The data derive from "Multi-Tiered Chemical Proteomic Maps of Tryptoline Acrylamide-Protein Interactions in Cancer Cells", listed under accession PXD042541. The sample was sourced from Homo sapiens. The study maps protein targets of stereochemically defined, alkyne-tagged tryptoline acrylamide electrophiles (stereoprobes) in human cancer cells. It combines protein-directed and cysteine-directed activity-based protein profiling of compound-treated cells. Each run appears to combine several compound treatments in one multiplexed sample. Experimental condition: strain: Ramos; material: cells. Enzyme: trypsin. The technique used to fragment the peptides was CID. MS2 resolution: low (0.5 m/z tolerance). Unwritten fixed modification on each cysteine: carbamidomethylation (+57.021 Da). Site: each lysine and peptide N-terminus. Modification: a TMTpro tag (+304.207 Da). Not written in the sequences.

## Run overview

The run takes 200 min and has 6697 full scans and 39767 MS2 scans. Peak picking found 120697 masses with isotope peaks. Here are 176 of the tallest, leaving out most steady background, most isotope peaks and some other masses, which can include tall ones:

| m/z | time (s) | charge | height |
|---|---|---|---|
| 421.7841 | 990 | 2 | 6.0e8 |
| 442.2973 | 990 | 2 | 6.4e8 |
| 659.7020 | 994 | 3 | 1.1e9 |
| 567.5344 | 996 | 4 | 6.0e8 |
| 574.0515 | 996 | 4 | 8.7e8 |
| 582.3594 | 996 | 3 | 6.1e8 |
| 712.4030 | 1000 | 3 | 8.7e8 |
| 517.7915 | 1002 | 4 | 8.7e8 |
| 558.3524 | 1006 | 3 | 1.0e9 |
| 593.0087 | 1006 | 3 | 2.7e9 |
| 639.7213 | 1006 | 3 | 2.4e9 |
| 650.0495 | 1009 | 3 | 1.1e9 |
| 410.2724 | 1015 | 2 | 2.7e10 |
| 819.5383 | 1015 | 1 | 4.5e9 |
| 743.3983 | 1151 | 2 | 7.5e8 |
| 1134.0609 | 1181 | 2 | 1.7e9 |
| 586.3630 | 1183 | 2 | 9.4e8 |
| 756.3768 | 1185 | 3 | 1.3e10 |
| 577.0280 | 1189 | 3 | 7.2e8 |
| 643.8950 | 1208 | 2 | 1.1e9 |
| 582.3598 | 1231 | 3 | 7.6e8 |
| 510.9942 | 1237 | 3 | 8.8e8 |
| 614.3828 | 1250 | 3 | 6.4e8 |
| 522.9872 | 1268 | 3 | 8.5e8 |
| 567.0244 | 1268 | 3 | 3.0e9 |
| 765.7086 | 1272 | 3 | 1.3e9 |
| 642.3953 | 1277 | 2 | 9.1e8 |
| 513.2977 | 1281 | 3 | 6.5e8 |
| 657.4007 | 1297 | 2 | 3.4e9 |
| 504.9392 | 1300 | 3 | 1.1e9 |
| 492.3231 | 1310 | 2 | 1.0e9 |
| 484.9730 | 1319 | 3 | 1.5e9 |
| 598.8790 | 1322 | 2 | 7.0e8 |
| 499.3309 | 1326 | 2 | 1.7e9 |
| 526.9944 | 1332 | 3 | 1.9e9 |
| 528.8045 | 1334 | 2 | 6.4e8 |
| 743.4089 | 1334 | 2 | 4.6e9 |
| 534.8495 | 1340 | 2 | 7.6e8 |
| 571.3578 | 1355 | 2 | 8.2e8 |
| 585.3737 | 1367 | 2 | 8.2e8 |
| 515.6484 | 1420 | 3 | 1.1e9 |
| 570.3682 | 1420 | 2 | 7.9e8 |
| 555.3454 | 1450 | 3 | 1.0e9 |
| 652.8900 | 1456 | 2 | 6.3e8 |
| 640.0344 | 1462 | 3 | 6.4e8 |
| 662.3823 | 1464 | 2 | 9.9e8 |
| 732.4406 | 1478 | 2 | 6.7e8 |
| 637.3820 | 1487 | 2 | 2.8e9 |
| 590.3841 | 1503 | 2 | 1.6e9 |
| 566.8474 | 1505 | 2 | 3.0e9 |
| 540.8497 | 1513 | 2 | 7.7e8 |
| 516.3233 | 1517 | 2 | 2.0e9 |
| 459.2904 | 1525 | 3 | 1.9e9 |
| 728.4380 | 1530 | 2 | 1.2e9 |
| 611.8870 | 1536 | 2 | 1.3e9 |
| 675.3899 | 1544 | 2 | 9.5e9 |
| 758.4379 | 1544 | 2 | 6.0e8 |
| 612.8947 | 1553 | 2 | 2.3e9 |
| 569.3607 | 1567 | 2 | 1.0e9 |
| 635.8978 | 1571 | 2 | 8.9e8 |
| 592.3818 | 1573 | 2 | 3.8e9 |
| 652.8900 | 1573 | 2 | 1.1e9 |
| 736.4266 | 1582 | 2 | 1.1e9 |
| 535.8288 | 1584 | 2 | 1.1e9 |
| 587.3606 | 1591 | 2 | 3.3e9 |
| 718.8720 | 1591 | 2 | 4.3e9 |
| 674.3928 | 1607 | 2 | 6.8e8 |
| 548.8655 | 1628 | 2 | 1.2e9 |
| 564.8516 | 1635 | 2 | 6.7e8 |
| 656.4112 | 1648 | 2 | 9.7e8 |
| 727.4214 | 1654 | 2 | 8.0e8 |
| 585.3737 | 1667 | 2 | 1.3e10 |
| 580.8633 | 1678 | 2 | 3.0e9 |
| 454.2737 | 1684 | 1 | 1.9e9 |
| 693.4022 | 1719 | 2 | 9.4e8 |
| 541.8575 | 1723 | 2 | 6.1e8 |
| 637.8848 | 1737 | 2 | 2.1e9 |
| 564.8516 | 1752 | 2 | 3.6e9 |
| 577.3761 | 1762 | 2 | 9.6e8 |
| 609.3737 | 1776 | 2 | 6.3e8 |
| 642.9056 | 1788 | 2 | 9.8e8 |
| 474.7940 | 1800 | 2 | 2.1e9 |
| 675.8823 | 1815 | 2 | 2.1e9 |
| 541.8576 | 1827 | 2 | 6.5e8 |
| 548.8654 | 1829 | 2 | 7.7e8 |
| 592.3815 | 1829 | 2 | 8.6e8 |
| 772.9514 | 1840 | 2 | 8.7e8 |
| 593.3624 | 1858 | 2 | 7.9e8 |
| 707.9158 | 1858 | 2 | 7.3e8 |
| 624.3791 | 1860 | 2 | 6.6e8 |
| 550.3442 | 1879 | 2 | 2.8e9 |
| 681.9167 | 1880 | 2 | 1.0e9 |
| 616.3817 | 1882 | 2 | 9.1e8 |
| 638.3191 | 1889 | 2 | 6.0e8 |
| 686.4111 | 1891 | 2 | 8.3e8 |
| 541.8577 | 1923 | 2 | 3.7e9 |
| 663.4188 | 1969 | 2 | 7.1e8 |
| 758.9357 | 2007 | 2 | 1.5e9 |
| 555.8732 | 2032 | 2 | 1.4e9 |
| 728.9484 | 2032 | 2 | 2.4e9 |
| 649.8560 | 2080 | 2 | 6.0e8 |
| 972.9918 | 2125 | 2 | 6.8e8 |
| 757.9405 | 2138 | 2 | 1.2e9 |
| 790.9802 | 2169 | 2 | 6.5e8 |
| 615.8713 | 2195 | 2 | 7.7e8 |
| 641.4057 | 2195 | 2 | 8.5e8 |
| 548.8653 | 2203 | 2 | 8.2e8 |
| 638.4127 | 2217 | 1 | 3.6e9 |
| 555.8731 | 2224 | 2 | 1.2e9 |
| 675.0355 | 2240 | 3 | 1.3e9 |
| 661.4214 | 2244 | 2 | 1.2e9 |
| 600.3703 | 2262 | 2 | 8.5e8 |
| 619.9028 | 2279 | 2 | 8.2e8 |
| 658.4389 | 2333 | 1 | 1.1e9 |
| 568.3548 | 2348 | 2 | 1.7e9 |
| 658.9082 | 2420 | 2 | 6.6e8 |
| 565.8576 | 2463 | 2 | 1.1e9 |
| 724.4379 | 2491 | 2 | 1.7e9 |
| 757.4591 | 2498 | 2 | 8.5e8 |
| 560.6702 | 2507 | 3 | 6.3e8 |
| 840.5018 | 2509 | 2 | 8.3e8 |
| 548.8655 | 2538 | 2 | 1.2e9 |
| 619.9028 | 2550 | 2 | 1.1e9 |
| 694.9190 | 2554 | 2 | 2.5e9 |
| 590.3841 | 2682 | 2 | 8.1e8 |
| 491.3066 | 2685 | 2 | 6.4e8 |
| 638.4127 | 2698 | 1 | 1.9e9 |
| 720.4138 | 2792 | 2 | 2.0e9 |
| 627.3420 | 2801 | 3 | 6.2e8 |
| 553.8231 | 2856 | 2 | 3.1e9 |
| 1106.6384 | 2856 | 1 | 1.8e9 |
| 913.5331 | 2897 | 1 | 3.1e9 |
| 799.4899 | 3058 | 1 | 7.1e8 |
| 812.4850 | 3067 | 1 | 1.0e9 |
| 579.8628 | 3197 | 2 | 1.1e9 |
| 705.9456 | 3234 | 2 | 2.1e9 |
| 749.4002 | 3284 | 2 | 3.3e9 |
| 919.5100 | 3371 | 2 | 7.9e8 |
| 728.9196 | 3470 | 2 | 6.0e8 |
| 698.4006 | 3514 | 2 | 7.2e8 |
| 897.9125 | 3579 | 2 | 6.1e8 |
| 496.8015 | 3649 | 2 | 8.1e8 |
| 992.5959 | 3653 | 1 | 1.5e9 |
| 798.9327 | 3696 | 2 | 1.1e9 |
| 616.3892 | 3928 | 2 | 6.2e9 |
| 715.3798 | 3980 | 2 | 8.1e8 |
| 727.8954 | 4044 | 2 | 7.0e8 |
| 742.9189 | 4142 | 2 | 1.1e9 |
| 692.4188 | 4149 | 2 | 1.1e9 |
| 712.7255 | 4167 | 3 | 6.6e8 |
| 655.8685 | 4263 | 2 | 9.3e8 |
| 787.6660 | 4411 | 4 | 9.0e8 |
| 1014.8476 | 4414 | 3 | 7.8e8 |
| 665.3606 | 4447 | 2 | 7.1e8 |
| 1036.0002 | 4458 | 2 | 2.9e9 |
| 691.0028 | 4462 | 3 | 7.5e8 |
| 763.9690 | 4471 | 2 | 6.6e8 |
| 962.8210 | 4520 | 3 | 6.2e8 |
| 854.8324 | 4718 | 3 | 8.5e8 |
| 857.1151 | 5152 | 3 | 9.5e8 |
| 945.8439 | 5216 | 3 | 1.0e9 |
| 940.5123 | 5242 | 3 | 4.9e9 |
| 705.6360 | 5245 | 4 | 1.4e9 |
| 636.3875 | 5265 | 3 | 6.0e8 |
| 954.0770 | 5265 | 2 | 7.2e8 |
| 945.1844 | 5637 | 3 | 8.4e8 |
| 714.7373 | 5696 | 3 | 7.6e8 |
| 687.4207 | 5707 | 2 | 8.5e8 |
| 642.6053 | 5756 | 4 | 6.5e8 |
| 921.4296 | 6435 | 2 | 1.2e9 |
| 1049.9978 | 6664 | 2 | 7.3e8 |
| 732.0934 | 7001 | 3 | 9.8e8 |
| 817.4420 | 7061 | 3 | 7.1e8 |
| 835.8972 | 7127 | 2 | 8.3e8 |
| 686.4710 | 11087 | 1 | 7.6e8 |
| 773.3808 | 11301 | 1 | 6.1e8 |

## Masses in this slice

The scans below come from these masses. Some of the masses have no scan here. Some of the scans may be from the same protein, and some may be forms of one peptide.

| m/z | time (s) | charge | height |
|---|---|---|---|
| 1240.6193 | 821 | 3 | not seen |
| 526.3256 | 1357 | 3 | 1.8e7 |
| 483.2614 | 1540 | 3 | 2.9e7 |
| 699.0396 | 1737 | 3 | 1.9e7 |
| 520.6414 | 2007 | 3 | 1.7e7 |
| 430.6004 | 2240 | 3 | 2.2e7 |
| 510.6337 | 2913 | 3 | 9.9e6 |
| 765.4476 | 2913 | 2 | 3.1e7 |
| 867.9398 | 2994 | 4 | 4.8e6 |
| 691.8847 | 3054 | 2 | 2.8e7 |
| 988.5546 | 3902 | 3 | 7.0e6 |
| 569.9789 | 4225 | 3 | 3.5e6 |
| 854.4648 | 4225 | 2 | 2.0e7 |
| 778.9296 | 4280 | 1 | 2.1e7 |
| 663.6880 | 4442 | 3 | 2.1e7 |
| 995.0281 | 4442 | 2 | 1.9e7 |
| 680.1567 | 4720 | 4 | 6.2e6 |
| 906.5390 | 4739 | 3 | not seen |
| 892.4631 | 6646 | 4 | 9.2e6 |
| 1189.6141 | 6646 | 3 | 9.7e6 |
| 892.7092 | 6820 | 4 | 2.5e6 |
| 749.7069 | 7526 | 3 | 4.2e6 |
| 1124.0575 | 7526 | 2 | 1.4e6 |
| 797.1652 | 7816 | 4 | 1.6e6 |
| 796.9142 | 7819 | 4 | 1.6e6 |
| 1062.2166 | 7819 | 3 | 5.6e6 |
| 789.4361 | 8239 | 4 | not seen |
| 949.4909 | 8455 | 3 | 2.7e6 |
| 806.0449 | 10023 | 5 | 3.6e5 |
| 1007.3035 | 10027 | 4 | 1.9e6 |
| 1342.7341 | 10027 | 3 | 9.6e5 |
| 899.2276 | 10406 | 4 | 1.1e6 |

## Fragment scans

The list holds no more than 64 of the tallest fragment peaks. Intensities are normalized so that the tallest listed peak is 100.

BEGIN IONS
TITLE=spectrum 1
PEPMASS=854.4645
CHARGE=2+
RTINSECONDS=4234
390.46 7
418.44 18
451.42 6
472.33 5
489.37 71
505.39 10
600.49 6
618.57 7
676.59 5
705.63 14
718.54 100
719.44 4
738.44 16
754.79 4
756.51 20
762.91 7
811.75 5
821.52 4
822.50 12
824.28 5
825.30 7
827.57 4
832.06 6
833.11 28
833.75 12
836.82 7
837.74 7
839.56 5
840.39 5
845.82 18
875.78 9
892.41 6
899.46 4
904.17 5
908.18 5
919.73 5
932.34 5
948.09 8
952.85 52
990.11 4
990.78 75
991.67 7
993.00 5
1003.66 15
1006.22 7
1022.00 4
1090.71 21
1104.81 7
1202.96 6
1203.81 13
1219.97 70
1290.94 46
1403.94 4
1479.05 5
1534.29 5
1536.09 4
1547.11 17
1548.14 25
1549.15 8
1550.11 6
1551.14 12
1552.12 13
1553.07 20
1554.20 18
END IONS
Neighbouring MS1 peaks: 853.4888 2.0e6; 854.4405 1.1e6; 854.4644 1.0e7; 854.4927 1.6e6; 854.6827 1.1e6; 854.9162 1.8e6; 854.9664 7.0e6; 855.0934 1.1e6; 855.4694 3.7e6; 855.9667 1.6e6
Potential peptides:
- LSLSGLDGGDSINR [0.99]
Source protein: Ubiquitin carboxyl-terminal hydrolase 34 (USP34, Q70CQ2)
Peak annotations:
489.37 y4
718.54 y7 +GGD
833.75 y8 +D
1003.66 y10 +GL
1090.71 y11 +S
1203.81 y12 +L
1290.94 y13 +S
418.44 b1 +L
505.39 b2 +S
618.57 b3 +L
705.63 b4 +S
875.78 b6 +GL
990.78 b7 +D
1104.81 b9 +GG
1219.97 b10 +D
600.49 b3-H2O
390.46 a1
845.82 p-H2O(2+)
719.44 y7 M+1
991.67 b7 M+1

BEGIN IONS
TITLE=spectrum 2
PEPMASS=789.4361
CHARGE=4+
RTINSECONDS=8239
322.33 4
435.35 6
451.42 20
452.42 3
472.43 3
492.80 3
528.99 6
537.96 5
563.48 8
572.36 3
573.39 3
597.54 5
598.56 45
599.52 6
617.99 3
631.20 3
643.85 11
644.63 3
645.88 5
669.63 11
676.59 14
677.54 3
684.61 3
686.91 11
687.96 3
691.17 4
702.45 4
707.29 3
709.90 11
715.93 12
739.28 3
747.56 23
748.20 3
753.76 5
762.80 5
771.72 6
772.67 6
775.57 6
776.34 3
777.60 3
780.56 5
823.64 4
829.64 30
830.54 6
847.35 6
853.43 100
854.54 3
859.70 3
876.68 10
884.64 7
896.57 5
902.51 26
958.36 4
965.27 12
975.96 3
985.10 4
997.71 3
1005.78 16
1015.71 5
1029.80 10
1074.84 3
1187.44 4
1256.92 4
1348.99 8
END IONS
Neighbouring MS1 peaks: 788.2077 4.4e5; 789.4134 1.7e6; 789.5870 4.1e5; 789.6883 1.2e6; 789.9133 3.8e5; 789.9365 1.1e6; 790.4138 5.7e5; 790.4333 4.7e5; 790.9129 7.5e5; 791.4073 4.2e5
Potential peptides:
- EPLDTTLCFDKESLDLAFK [0.95]
Source protein: Ubiquitin carboxyl-terminal hydrolase 34 (USP34, Q70CQ2)
Peak annotations:
451.42 y1 +K
598.56 y2 +F
669.63 y3 +A
1074.84 b7
965.27 b11(2+)
1029.80 b12(2+) +E
1187.44 b15(2+) +SLD
829.64 y9(2+) or b16(3+)
452.42 y1 M+1
599.52 y2 M+1

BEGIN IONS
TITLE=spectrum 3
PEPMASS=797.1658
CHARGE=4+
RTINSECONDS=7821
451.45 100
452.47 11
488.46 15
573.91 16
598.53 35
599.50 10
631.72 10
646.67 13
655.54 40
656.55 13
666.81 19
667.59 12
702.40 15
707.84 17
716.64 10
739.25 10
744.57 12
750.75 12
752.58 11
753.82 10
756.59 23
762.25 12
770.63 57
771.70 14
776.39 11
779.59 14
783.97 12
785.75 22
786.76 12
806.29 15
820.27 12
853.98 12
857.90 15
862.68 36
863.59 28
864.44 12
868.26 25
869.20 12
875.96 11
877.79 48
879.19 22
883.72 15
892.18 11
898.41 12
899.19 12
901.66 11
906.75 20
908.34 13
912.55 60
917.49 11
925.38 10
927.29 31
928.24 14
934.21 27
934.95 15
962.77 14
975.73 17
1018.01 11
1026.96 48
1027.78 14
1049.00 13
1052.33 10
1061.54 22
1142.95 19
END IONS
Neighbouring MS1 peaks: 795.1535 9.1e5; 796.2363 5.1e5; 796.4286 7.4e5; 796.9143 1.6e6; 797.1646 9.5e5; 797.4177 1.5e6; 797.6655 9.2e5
Potential peptides:
- VELSEINGDAGSNYINASYIDGFK as its M+1 isotope [0.90]
- VELSEIN(deam)GDAGSNYINASYIDGFK [0.05]
Source protein: Receptor-type tyrosine-protein phosphatase C (PTPRC, P08575)
Peak annotations (first sequence):
451.45 y1 +K
598.53 y2 +F
655.54 y3 +G
770.63 y4 +D
883.72 y5 +I
927.29 y14(2+)
962.77 y15(2+) +A
862.68 b5
975.73 b6 +I
739.25 b12(2+)
877.79 b14(2+) +NY
934.21 b15(2+) +I
1026.96 b17(2+) +NA
752.58 y4-H2O
452.47 y1 M+1
599.50 y2 M+1
656.55 y3 M+1
771.70 y4 M+1

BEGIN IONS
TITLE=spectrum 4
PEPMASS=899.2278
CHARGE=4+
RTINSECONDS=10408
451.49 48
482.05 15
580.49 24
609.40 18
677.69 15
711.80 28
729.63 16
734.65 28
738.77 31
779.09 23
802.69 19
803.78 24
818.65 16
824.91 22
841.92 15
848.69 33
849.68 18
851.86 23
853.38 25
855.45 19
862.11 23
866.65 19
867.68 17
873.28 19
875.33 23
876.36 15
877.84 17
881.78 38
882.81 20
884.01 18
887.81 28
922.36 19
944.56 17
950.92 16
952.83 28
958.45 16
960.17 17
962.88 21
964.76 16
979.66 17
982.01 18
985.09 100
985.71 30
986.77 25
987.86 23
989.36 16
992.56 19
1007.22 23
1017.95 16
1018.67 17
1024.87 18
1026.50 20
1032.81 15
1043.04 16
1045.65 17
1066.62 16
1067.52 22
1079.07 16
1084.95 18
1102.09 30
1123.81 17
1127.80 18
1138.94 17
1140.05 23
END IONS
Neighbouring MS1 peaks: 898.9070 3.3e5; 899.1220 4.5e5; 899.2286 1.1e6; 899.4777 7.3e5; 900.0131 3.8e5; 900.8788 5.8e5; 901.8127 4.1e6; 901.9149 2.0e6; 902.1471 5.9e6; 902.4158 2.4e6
Potential peptides:
- GNTLLWDIVQDEDAVNLSEGLINEAEK [0.90]
Source protein: Ubiquitin carboxyl-terminal hydrolase 34 (USP34, Q70CQ2)
Peak annotations:
451.49 y1 +K
580.49 y2 +E

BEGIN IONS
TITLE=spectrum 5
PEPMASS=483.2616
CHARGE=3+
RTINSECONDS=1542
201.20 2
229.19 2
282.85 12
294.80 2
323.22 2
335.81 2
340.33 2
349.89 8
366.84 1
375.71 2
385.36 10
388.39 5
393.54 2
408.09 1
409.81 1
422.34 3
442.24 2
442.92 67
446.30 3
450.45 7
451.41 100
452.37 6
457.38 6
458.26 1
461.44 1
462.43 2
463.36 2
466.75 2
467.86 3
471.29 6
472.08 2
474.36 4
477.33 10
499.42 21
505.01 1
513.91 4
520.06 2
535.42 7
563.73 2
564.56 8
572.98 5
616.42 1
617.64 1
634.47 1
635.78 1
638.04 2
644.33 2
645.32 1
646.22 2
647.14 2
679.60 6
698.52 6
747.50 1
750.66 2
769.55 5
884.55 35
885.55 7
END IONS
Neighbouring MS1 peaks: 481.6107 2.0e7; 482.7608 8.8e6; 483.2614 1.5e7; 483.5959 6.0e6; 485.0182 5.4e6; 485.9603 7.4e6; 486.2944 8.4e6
Potential peptides: none found

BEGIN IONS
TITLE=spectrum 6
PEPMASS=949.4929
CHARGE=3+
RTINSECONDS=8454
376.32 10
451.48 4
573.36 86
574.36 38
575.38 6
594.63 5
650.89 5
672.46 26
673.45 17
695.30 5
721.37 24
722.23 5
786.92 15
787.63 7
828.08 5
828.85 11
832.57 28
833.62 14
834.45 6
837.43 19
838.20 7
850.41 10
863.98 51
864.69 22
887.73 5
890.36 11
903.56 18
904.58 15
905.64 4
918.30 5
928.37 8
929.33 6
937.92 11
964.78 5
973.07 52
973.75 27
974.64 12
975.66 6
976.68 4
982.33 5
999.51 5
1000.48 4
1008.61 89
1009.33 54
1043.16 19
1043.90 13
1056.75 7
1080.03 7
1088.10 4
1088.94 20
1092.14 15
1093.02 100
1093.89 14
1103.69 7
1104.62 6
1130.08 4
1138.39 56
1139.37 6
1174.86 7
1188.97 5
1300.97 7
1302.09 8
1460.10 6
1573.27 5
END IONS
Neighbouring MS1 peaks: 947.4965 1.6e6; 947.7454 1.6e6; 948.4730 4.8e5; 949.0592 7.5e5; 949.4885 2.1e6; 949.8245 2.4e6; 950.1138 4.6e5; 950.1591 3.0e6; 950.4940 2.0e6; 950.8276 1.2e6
Potential peptides:
- APLSTLNGEISALTAEAACVPADDR [0.99]
Source protein: DNA-binding protein inhibitor ID-1 (ID1, P41134)
Peak annotations:
573.36 y5
672.46 y6 +V
832.57 y7 +C
903.56 y8 +A
1103.69 y10 +EA
376.32 b1 +A
887.73 b6
1300.97 b10
786.92 b13(2+) +SAL
837.43 b14(2+) +T
828.08 b14-H2O(2+)
863.98 b15-H2O(2+)
928.37 b16-H2O(2+)
973.75 a7
721.37 b12-H2O(2+) or y14-H2O(2+)
574.36 y5 M+1
833.62 y7 M+1
1104.62 y10 M+1

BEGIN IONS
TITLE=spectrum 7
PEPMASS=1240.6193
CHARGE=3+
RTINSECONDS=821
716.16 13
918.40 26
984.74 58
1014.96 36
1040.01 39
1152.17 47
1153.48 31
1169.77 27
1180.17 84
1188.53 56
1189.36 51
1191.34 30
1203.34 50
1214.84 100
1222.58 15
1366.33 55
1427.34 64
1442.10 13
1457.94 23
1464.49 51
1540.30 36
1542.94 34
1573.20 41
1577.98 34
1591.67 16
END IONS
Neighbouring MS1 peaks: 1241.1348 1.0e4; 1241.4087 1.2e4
Potential peptides: not identified

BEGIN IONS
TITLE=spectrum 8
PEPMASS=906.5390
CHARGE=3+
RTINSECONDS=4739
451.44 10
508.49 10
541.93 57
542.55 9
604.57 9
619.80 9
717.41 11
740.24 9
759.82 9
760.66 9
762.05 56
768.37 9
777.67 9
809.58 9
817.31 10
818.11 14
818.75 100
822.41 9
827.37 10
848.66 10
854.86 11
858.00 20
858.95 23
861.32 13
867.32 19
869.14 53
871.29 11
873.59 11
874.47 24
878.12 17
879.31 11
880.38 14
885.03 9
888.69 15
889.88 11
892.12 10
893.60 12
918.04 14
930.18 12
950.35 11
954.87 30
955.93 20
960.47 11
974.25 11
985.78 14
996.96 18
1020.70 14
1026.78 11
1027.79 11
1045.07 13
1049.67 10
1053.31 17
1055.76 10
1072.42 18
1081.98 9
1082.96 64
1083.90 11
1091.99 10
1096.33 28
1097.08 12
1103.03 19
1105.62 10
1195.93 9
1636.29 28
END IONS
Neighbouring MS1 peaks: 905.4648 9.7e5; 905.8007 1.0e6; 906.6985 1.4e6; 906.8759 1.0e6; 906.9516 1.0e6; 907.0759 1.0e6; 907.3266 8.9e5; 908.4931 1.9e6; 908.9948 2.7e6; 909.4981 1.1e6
Potential peptides:
- KGNAIDEADIPPPVAIGK [0.90]
Source protein: Coiled-coil and C2 domain-containing protein 1A (CC2D1A, Q6P1N0)
Peak annotations:
451.44 y1 +K
508.49 y2 +G
888.69 y6
985.78 y7 +P
1082.96 y8 +P
541.93 y8(2+)
1195.93 y9 +I
762.05 b9(2+)
818.75 b10(2+) +I
867.32 b11(2+) +P
777.67 b2-NH3
604.57 b6(2+) or y3-NH3
1083.90 y8 M+1

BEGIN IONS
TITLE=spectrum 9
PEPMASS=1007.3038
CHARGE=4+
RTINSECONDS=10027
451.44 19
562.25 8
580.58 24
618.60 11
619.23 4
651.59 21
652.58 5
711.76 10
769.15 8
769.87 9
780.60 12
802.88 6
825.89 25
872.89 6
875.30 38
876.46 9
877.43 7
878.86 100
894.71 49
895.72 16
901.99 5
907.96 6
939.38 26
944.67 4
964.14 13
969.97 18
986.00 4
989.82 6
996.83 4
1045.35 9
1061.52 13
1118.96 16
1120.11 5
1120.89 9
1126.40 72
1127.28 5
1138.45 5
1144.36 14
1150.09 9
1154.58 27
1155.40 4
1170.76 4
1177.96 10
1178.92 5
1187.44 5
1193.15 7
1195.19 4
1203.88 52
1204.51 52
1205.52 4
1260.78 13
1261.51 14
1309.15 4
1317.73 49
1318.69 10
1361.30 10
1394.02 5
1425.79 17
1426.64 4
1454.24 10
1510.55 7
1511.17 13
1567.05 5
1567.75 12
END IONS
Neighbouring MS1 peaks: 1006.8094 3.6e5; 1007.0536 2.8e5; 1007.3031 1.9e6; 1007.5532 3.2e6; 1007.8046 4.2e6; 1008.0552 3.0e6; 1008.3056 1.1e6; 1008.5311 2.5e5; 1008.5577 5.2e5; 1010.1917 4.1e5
Potential peptides:
- KGNTLLWDIVQDEDAVNLSEGLINEAEK [0.99]
Source protein: Ubiquitin carboxyl-terminal hydrolase 34 (USP34, Q70CQ2)
Peak annotations:
451.44 y1 +K
580.58 y2 +E
651.59 y3 +A
780.60 y4 +E
894.71 y5 +N
1120.89 y7 +LI
1177.96 y8 +G
562.25 b5(2+)
618.60 b6(2+) +L
711.76 b7(2+) +W
769.15 b8(2+) +D
825.89 b9(2+) +I
875.30 b10(2+) +V
939.38 b11(2+) +Q
996.83 b12(2+) +D
1061.52 b13(2+) +E
1118.96 b14(2+) +D
1154.58 b15(2+) +A
1203.88 b16(2+) +V
1260.78 b17(2+) +N
1454.24 b21(2+)
1510.55 b22(2+) +L
1567.05 b23(2+) +I
944.67 y15-H2O(2+)
652.58 y3 M+1
895.72 y5 M+1
1178.92 y8 M+1

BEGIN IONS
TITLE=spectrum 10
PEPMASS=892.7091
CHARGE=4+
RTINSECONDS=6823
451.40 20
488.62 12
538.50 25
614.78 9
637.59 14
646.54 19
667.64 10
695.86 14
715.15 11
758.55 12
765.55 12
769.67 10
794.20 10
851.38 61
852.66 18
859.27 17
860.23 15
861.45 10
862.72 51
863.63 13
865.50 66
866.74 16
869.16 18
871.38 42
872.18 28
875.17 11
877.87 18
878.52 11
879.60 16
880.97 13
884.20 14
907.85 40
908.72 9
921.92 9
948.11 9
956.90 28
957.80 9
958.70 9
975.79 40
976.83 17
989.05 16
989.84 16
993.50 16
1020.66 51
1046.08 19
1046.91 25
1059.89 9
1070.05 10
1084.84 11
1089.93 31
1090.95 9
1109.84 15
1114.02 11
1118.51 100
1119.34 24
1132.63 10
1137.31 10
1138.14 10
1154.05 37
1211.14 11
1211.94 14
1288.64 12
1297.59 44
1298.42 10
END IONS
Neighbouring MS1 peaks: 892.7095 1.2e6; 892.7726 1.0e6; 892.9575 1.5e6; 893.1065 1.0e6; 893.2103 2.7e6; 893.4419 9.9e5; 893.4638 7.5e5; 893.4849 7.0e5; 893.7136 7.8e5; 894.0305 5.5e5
Potential peptides:
- VELSEIN(deam)GDAGSNYINASYIDGFKEPR [0.80]
- VELSEINGDAGSN(deam)YINASYIDGFKEPR [0.05]
- something else [0.15]
Source protein: Receptor-type tyrosine-protein phosphatase C (PTPRC, P08575)
Peak annotations (first sequence):
794.20 y11(2+)
851.38 y12(2+) +N
907.85 y13(2+) +I
989.05 y14(2+) +Y
1046.08 y15(2+) +N
1089.93 y16(2+) +S
1118.51 y17(2+) +G
1154.05 y18(2+) +A
1211.14 y19(2+) +D
1297.59 y21(2+) +N(deam)G
865.50 y21(3+)
646.54 b3 +VEL
862.72 b5 +SE
975.79 b6 +I
863.63 b5 M+1
976.83 b6 M+1

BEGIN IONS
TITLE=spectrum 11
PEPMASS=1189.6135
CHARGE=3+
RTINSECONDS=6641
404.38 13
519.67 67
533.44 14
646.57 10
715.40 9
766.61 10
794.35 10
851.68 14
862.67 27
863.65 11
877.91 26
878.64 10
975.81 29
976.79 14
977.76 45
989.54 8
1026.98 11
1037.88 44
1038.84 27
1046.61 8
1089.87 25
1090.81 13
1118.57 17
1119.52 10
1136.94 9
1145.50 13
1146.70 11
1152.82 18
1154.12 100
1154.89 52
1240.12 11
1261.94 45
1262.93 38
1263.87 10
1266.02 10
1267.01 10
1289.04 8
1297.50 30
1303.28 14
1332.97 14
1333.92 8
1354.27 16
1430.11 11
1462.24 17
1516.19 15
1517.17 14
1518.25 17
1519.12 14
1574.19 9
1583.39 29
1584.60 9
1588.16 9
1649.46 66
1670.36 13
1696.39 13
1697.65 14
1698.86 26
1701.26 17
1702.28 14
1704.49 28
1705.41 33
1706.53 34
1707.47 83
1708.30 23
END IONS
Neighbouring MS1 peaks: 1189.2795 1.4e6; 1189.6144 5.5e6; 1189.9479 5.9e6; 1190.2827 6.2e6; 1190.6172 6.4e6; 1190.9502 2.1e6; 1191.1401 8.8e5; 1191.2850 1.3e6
Potential peptides:
- VELSEINGDAGSNYINASYIDGFKEPR [0.99]
Source protein: Receptor-type tyrosine-protein phosphatase C (PTPRC, P08575)
Peak annotations:
1037.88 y6
519.67 y6(2+)
1152.82 y7 +D
794.35 y11(2+)
1701.26 y12 +N
1118.57 y17(2+)
1518.25 y25(2+)
404.38 b1 +V
533.44 b2 +E
646.57 b3 +L
862.67 b5 +SE
975.81 b6 +I
1261.94 b9 +NGD
1332.97 b10 +A
877.91 b14(2+)
1026.98 b17(2+) +INA
1089.87 b7 or y16(2+)
1266.02 y8 or b21(2+)
863.65 b5 M+1
976.79 b6 M+1
1038.84 y6 M+1
1262.93 b9 M+1
1333.92 b10 M+1
1702.28 y12 M+1

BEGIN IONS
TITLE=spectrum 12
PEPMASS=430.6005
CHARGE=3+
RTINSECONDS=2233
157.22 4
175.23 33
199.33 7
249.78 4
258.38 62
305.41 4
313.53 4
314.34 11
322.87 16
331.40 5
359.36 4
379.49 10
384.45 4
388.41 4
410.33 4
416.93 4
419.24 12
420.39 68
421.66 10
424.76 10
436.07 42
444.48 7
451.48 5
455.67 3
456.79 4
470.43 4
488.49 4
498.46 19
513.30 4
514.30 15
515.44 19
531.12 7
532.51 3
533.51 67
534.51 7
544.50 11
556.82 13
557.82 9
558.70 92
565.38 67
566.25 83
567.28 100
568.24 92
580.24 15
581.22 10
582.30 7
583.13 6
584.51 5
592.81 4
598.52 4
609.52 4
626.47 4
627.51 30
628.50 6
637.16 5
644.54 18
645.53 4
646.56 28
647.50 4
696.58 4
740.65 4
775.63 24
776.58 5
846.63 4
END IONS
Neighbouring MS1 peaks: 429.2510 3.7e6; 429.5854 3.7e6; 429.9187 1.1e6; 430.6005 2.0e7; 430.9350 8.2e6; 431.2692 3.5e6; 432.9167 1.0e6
Potential peptides:
- DLIEAIRR [0.99]
Source protein: Migration and invasion enhancer 1 (MIEN1, Q9BRT3)
Peak annotations:
175.23 y1 +R
331.40 y2 +R
444.48 y3 +I
515.44 y4 +A
258.38 y4(2+)
644.54 y5 +E
322.87 y5(2+)
436.07 y7(2+) +LI
420.39 b1 +D
533.51 b2 +L
646.56 b3 +I
775.63 b4 +E
388.41 b4(2+)
846.63 b5 +A
558.70 b7(2+) +IR
498.46 y4-NH3
626.47 y5-H2O
627.51 y5-NH3
379.49 y6(2+) or b4-H2O(2+)
424.76 p-H2O(3+)
534.51 b2 M+1
645.53 y5 M+1
647.50 b3 M+1
776.58 b4 M+1

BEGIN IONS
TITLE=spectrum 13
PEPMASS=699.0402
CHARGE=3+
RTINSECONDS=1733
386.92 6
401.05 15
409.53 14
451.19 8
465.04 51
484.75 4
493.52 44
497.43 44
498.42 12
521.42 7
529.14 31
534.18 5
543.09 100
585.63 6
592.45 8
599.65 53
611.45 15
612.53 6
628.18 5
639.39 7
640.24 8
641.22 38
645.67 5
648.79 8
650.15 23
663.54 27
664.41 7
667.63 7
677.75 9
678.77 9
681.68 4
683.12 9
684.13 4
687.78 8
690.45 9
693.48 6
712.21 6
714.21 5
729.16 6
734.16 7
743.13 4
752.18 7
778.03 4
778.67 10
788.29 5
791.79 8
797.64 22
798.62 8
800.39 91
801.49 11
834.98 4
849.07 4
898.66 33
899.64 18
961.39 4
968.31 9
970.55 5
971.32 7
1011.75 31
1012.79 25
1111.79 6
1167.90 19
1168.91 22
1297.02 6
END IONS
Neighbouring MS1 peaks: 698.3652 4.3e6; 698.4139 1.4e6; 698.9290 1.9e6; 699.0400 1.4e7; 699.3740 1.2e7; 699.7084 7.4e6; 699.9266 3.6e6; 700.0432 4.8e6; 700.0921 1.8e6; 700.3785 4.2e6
Potential peptides:
- SEAAHQGVITWNPPQR [0.99]
Source protein: Receptor-type tyrosine-protein phosphatase C (PTPRC, P08575)
Peak annotations:
497.43 y4
611.45 y5 +N
797.64 y6 +W
898.66 y7 +T
1011.75 y8 +I
1167.90 y10 +GV
788.29 y14(2+)
521.42 b2 +SE
592.45 b3 +A
663.54 b4 +A
401.05 b5(2+) +H
465.04 b6(2+) +Q
543.09 b8(2+) +GV
599.65 b9(2+) +I
650.15 b10(2+) +T
743.13 b11(2+) +W
800.39 b12(2+) +N
961.39 b15(2+) +PPQ
641.22 b10-H2O(2+)
734.16 b11-H2O(2+)
493.52 a2 or b7(2+)
498.42 y4 M+1
612.53 y5 M+1
664.41 b4 M+1
798.62 y6 M+1
899.64 y7 M+1
1012.79 y8 M+1

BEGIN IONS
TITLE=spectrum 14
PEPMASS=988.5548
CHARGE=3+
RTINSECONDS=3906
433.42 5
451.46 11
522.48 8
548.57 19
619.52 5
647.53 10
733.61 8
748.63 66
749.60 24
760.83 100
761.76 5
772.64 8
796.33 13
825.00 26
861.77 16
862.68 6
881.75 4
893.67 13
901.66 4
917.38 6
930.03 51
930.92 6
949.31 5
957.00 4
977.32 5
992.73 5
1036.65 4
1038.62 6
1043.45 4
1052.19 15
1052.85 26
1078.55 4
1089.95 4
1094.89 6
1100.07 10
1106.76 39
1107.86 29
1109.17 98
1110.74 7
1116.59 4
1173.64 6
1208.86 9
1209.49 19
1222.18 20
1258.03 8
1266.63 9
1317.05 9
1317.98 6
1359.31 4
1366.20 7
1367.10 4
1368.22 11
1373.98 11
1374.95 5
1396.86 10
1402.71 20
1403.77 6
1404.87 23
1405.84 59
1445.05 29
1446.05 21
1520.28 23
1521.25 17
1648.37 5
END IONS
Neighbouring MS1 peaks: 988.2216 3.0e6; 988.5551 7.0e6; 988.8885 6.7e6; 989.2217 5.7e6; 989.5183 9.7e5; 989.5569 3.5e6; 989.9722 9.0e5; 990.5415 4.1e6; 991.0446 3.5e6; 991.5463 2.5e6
Potential peptides:
- QDANCVNPLGAPEKLPEAK [0.99]
Source protein: Receptor-type tyrosine-protein phosphatase C (PTPRC, P08575)
Peak annotations:
451.46 y1 +K
522.48 y2 +A
748.63 y4 +PE
861.77 y5 +L
647.53 y6(2+) +K
1520.28 y8 +PE
760.83 y8(2+)
796.33 y9(2+) +A
1648.37 y10 +G
825.00 y10(2+)
930.03 y12(2+) +PL
1116.59 y15(2+) +CVN
1173.64 y16(2+) +N
1208.86 y17(2+) +A
1266.63 y18(2+) +D
433.42 b1 +Q
548.57 b2 +D
619.52 b3 +A
733.61 b4 +N
893.67 b5 +C
992.73 b6 +V
1106.76 b7 +N
1317.05 b9 +PL
1373.98 b10 +G
1445.05 b11 +A
1052.19 b14(2+) +PEK
1043.45 b14-H2O(2+)
1100.07 b15-H2O(2+)
749.60 y4 M+1
862.68 y5 M+1
1107.86 b7 M+1
1317.98 b9 M+1
1374.95 b10 M+1
1446.05 b11 M+1
1521.25 y8 M+1

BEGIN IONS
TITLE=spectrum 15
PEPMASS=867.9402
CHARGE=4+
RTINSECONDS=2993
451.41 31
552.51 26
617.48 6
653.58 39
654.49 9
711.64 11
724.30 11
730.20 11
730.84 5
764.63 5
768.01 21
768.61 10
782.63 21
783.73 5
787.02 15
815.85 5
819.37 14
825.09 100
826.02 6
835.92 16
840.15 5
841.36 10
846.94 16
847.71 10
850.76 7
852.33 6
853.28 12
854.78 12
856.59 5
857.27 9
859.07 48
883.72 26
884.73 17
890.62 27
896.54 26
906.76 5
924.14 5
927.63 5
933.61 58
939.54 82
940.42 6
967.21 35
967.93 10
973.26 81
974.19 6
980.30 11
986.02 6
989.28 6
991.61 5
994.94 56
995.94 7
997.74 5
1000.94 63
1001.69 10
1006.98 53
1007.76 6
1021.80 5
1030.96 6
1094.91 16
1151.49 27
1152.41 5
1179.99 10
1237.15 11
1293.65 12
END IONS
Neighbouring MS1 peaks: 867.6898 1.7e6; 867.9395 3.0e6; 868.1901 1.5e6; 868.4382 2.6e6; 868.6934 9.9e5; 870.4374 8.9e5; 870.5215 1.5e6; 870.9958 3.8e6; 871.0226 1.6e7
Potential peptides:
- QQHEMCLN(deam)HSNQFTQLGNITETTK [0.30]
- QQHEMCLNHSN(deam)QFTQLGNITETTK [0.25]
- Q(deam)QHEMCLNHSNQFTQLGNITETTK [0.15]
- QQHEMCLNHSNQFTQLGNITETTK as its M+1 isotope [0.10]
- something else [0.20]
Source protein: Coiled-coil and C2 domain-containing protein 1A (CC2D1A, Q6P1N0), if the peptide is right
Peak annotations (first sequence):
451.41 y1 +K
552.51 y2 +T
653.58 y3 +T
782.63 y4 +E
883.72 y5 +T
1237.15 b18(2+)
1293.65 b19(2+) +I
939.54 b21(3+) +TE
973.26 b22(3+) +T
764.63 y4-H2O
654.49 y3 M+1
783.73 y4 M+1
884.73 y5 M+1

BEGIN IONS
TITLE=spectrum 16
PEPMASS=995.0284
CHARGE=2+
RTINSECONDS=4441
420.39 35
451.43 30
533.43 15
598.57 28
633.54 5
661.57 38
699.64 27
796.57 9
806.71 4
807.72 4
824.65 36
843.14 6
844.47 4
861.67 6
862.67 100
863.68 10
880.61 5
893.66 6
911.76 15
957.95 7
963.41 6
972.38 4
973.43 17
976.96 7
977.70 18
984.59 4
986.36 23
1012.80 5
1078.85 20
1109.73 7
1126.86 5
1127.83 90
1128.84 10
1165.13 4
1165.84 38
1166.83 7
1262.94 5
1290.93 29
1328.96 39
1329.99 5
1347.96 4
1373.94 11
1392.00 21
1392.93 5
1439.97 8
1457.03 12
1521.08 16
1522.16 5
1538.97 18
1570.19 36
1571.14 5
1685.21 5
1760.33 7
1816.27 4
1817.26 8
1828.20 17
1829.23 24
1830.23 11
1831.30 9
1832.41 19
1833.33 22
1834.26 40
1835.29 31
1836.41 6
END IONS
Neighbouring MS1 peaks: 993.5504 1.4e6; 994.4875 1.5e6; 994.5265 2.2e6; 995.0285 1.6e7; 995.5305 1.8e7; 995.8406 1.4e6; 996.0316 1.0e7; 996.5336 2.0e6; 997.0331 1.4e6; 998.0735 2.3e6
Potential peptides:
- DLQYSTDYTFK [0.99]
Source protein: Receptor-type tyrosine-protein phosphatase C (PTPRC, P08575)
Peak annotations:
451.43 y1 +K
598.57 y2 +F
699.64 y3 +T
862.67 y4 +Y
977.70 y5 +D
1078.85 y6 +T
1165.84 y7 +S
1328.96 y8 +Y
1457.03 y9 +Q
1570.19 y10 +L
420.39 b1 +D
533.43 b2 +L
661.57 b3 +Q
824.65 b4 +Y
911.76 b5 +S
1012.80 b6 +T
1127.83 b7 +D
1290.93 b8 +Y
1392.00 b9 +T
1538.97 b10 +F
1439.97 y9-NH3
806.71 b4-H2O
893.66 b5-H2O
1109.73 b7-H2O
1373.94 b9-H2O
633.54 a3
796.57 a4
986.36 p-H2O(2+)
863.68 y4 M+1
1128.84 b7 M+1
1166.83 y7 M+1
1329.99 y8 M+1
1392.93 b9 M+1
1571.14 y10 M+1

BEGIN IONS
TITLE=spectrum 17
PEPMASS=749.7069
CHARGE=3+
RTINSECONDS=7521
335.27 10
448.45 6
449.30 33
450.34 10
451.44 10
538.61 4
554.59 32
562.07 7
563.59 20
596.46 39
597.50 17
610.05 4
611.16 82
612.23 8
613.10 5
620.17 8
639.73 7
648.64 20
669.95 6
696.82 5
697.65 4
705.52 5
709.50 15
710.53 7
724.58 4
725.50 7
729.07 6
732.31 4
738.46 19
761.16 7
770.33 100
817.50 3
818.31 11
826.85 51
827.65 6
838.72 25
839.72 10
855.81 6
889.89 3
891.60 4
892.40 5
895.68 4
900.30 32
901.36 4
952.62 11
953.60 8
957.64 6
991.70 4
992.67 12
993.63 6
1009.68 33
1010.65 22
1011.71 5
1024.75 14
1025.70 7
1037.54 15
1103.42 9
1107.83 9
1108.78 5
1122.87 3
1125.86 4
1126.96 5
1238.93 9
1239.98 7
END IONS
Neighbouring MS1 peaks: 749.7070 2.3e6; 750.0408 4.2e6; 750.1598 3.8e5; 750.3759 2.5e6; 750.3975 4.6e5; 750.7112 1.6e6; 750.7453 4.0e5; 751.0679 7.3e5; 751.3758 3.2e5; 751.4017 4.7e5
Potential peptides:
- TGDFLGETIGNELFNCR [0.99]
Source protein: Ubiquitin carboxyl-terminal hydrolase 34 (USP34, Q70CQ2)
Peak annotations:
335.27 y2 +CR
449.30 y3 +N
596.46 y4 +F
709.50 y5 +L
952.62 y7 +NE
1009.68 y8 +G
562.07 y9(2+) +I
725.50 b4
838.72 b5 +L
895.68 b6 +G
1024.75 b7 +E
1125.86 b8 +T
563.59 b8(2+)
1238.93 b9 +I
620.17 b9(2+)
648.64 b10(2+) +G
770.33 b12(2+) +NE
826.85 b13(2+) +L
900.30 b14(2+) +F
1107.83 b8-H2O
554.59 b8-H2O(2+)
611.16 b9-H2O(2+)
761.16 b12-H2O(2+)
450.34 y3 M+1
597.50 y4 M+1
710.53 y5 M+1
839.72 b5 M+1
953.60 y7 M+1
1010.65 y8 M+1
1025.70 b7 M+1
1108.78 b8-H2O M+1
1239.98 b9 M+1

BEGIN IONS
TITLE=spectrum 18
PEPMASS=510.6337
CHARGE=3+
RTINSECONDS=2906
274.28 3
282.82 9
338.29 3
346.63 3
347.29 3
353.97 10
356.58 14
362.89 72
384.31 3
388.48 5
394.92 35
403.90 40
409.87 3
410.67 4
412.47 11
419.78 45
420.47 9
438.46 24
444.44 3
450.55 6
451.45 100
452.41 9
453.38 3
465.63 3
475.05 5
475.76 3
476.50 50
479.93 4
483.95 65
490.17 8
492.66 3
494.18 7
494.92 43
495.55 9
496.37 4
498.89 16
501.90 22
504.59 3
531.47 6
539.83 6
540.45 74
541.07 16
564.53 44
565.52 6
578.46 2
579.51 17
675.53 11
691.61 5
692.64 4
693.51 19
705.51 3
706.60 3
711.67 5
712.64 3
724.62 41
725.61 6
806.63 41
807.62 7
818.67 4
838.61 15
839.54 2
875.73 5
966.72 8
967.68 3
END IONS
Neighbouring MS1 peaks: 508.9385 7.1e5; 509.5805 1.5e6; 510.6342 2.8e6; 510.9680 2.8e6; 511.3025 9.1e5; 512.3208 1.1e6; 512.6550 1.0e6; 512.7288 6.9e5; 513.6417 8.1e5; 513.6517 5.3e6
Potential peptides:
- ADTTICLK [0.90]
Source protein: Receptor-type tyrosine-protein phosphatase C (PTPRC, P08575)
Peak annotations:
451.45 y1 +K
564.53 y2 +L
282.82 y2(2+)
724.62 y3 +C
362.89 y3(2+)
693.51 b4
347.29 b4(2+)
806.63 b5 +I
403.90 b5(2+)
966.72 b6 +C
483.95 b6(2+)
540.45 b7(2+) +L
675.53 b4-H2O
394.92 b5-H2O(2+)
452.41 y1 M+1
565.52 y2 M+1
725.61 y3 M+1
807.62 b5 M+1
967.68 b6 M+1

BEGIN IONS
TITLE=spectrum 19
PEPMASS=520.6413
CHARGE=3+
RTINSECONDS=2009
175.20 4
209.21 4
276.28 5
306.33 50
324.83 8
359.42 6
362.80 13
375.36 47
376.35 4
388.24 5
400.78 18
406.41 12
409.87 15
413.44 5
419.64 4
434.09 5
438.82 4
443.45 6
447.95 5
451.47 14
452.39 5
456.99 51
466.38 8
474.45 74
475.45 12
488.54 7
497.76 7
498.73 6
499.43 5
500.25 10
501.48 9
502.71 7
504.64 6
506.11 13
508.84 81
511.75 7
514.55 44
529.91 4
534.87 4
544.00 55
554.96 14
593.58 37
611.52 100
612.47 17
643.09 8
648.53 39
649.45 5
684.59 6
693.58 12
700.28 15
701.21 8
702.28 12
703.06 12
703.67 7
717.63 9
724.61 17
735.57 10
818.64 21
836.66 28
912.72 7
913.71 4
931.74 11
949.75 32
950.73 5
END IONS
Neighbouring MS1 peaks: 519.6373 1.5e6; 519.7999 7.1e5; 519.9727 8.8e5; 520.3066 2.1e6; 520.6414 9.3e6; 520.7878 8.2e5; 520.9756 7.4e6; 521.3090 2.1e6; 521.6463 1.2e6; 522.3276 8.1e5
Potential peptides:
- TIESTIHVVTR [0.99]
Source protein: Ubiquitin carboxyl-terminal hydrolase 34 (USP34, Q70CQ2)
Peak annotations:
175.20 y1 +R
276.28 y2 +T
375.36 y3 +V
474.45 y4 +V
611.52 y5 +H
306.33 y5(2+)
724.61 y6 +I
362.80 y6(2+)
413.44 y7(2+) +T
912.72 y8 +S
456.99 y8(2+)
406.41 b1 +T
648.53 b3 +IE
735.57 b4 +S
836.66 b5 +T
949.75 b6 +I
544.00 b7(2+) +H
593.58 b8(2+) +V
643.09 b9(2+) +V
693.58 b10(2+) +T
447.95 y8-H2O(2+)
717.63 b4-H2O
818.64 b5-H2O
409.87 b5-H2O(2+)
931.74 b6-H2O
466.38 b6-H2O(2+)
376.35 y3 M+1
612.47 y5 M+1
649.45 b3 M+1
913.71 y8 M+1
950.73 b6 M+1

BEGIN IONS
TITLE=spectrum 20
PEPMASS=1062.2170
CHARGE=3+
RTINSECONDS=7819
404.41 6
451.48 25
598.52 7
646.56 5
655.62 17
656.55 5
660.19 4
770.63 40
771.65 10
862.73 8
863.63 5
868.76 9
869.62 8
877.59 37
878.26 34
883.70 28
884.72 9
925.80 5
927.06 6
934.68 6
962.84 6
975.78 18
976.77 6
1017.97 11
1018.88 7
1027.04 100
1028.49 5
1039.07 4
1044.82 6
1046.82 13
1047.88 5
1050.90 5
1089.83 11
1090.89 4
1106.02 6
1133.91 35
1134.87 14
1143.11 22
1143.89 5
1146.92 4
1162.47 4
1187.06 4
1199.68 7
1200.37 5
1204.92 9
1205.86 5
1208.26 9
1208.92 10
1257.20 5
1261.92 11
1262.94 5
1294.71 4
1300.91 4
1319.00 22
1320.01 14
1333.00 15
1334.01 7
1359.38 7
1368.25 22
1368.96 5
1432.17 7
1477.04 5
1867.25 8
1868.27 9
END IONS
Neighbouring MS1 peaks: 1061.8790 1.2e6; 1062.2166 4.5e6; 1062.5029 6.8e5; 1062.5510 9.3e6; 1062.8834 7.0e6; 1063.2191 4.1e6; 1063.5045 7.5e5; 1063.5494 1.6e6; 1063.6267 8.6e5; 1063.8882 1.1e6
Against scan 11, the neutral mass is about 382.19 Da lighter. The peaks in common include that scan's b1, b3, b5, b6, b9, b10 and b14(2+). Moved by the same mass, divided by the ion's charge: that scan's y6 to 655.62 (y3 here), y7 to 770.63 (y4 here), y12 to 1319.00 (y9 here), y17(2+) to 927.06 (y14(2+) here).
Potential peptides:
- VELSEINGDAGSNYINASYIDGFK [0.99]
Source protein: Receptor-type tyrosine-protein phosphatase C (PTPRC, P08575)
Peak annotations:
451.48 y1 +K
598.52 y2 +F
655.62 y3 +G
770.63 y4 +D
883.70 y5 +I
1046.82 y6 +Y
1133.91 y7 +S
1204.92 y8 +A
1319.00 y9 +N
660.19 y9(2+)
927.06 y14(2+)
962.84 y15(2+) +A
1106.02 y18(2+) +NGD
1162.47 y19(2+) +I
404.41 b1 +V
646.56 b3 +EL
862.73 b5 +SE
975.78 b6 +I
1089.83 b7 +N
1146.92 b8 +G
1261.92 b9 +D
1333.00 b10 +A
1477.04 b12 +GS
877.59 b14(2+) +NY
1867.25 b15 +I
1208.26 b20(2+)
1300.91 y9-H2O
868.76 b14-H2O(2+)
1017.97 b17-H2O(2+)
656.55 y3 M+1
771.65 y4 M+1
863.63 b5 M+1
884.72 y5 M+1
976.77 b6 M+1
1047.88 y6 M+1
1090.89 b7 M+1
1134.87 y7 M+1
1205.86 y8 M+1
1262.94 b9 M+1
1320.01 y9 M+1
1334.01 b10 M+1
1868.27 b15 M+1

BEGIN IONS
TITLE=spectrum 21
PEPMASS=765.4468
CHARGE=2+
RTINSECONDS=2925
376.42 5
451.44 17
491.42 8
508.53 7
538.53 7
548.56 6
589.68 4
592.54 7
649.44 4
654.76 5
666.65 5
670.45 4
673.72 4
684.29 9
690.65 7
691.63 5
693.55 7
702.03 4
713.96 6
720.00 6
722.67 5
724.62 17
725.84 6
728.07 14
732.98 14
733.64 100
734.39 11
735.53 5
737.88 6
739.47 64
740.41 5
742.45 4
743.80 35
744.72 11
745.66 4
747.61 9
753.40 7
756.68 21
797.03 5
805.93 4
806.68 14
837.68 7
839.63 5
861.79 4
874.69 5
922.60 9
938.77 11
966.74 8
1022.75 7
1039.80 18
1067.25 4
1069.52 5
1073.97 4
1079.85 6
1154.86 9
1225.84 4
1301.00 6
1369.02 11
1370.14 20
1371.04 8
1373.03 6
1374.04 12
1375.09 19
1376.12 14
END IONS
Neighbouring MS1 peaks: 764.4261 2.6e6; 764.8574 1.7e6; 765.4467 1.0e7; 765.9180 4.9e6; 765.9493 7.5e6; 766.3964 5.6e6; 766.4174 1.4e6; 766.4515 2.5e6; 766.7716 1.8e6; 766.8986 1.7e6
Same neutral mass as scan 18, in a different charge state and at about the same time. Shared peaks include that scan's b4, b5, b6, y1 and y3.
Potential peptides:
- ADTTICLK [0.99]
Source protein: Receptor-type tyrosine-protein phosphatase C (PTPRC, P08575)
Peak annotations:
451.44 y1 +K
724.62 y3 +CL
837.68 y4 +I
938.77 y5 +T
1039.80 y6 +T
1154.86 y7 +D
376.42 b1 +A
491.42 b2 +D
592.54 b3 +T
693.55 b4 +T
806.68 b5 +I
966.74 b6 +C
1079.85 b7 +L
1022.75 y6-NH3
756.68 p-H2O(2+)

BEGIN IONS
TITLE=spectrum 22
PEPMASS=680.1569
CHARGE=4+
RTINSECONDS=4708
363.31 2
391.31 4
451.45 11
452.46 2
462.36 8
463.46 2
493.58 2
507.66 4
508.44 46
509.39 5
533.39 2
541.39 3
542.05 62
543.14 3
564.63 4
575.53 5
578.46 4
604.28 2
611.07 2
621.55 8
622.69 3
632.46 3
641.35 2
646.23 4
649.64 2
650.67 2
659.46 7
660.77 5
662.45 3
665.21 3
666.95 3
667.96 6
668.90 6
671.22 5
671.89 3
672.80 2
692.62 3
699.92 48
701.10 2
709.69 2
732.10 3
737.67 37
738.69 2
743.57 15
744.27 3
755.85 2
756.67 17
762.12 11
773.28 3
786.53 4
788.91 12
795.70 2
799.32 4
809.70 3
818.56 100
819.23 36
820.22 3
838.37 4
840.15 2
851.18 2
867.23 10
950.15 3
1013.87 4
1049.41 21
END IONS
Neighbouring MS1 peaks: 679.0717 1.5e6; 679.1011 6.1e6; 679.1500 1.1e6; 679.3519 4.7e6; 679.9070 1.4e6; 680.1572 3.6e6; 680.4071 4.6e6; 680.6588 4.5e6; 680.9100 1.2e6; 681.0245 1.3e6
Same neutral mass as scan 8, at another charge. Recurring here: scan 8's b9(2+), b10(2+), b11(2+), y1, y2 and y8(2+).
Potential peptides:
- KGNAIDEADIPPPVAIGK [0.99]
Source protein: Coiled-coil and C2 domain-containing protein 1A (CC2D1A, Q6P1N0)
Peak annotations:
451.45 y1 +K
508.44 y2 +G
621.55 y3 +I
692.62 y4 +A
542.05 y8(2+)
737.67 b1 +K
762.12 b9(2+)
818.56 b10(2+) +I
867.23 b11(2+) +P
1013.87 b14(2+) +PPV
1049.41 b15(2+) +A
452.46 y1 M+1
509.39 y2 M+1
622.69 y3 M+1
738.69 b1 M+1

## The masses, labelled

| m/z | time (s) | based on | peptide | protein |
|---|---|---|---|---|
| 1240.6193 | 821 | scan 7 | unknown | - |
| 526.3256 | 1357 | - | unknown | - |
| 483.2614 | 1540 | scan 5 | unknown | - |
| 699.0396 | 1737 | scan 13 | SEAAHQGVITWNPPQR | PTPRC |
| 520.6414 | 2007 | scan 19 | TIESTIHVVTR | USP34 |
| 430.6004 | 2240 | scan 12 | DLIEAIRR | MIEN1 |
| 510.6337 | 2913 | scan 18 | ADTTICLK | PTPRC |
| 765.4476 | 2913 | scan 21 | ADTTICLK | PTPRC |
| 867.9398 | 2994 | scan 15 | QQHEMCLN(deam)HSNQFTQLGNITETTK (only a guess) | CC2D1A, if the peptide is right |
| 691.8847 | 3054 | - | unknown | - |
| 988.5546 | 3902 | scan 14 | QDANCVNPLGAPEKLPEAK | PTPRC |
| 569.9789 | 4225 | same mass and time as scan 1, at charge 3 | LSLSGLDGGDSINR | USP34 |
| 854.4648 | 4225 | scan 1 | LSLSGLDGGDSINR | USP34 |
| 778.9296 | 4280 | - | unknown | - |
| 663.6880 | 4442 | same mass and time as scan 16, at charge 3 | DLQYSTDYTFK | PTPRC |
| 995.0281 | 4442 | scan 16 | DLQYSTDYTFK | PTPRC |
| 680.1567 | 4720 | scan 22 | KGNAIDEADIPPPVAIGK | CC2D1A |
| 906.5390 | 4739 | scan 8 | KGNAIDEADIPPPVAIGK | CC2D1A |
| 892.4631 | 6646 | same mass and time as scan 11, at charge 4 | VELSEINGDAGSNYINASYIDGFKEPR | PTPRC |
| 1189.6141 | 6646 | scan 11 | VELSEINGDAGSNYINASYIDGFKEPR | PTPRC |
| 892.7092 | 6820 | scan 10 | VELSEIN(deam)GDAGSNYINASYIDGFKEPR (site uncertain) | PTPRC |
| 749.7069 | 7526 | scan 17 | TGDFLGETIGNELFNCR | USP34 |
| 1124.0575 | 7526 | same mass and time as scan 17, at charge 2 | TGDFLGETIGNELFNCR | USP34 |
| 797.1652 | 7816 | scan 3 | VELSEINGDAGSNYINASYIDGFK as its M+1 isotope | PTPRC |
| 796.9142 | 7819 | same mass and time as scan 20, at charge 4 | VELSEINGDAGSNYINASYIDGFK | PTPRC |
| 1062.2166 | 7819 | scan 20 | VELSEINGDAGSNYINASYIDGFK | PTPRC |
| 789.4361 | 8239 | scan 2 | EPLDTTLCFDKESLDLAFK | USP34 |
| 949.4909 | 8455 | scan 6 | APLSTLNGEISALTAEAACVPADDR | ID1 |
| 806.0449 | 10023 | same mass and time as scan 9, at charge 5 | KGNTLLWDIVQDEDAVNLSEGLINEAEK | USP34 |
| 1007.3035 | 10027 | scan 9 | KGNTLLWDIVQDEDAVNLSEGLINEAEK | USP34 |
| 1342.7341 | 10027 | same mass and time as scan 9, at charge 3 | KGNTLLWDIVQDEDAVNLSEGLINEAEK | USP34 |
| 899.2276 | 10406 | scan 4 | GNTLLWDIVQDEDAVNLSEGLINEAEK | USP34 |

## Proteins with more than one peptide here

- Scans 1, 2, 4, 9, 17 and 19: 6 peptides of Ubiquitin carboxyl-terminal hydrolase 34 (USP34, Q70CQ2). These scans cover residues 302-320, 726-742, 858-885, 1680-1693 and 3526-3536 of its 3546 residues.
- Scans 3, 10, 11, 13, 14, 16, 18, 20 and 21: 6 peptides of Receptor-type tyrosine-protein phosphatase C (PTPRC, P08575). These scans cover residues 317-324, 402-417, 543-553, 694-720 and 1257-1275 of its 1306 residues.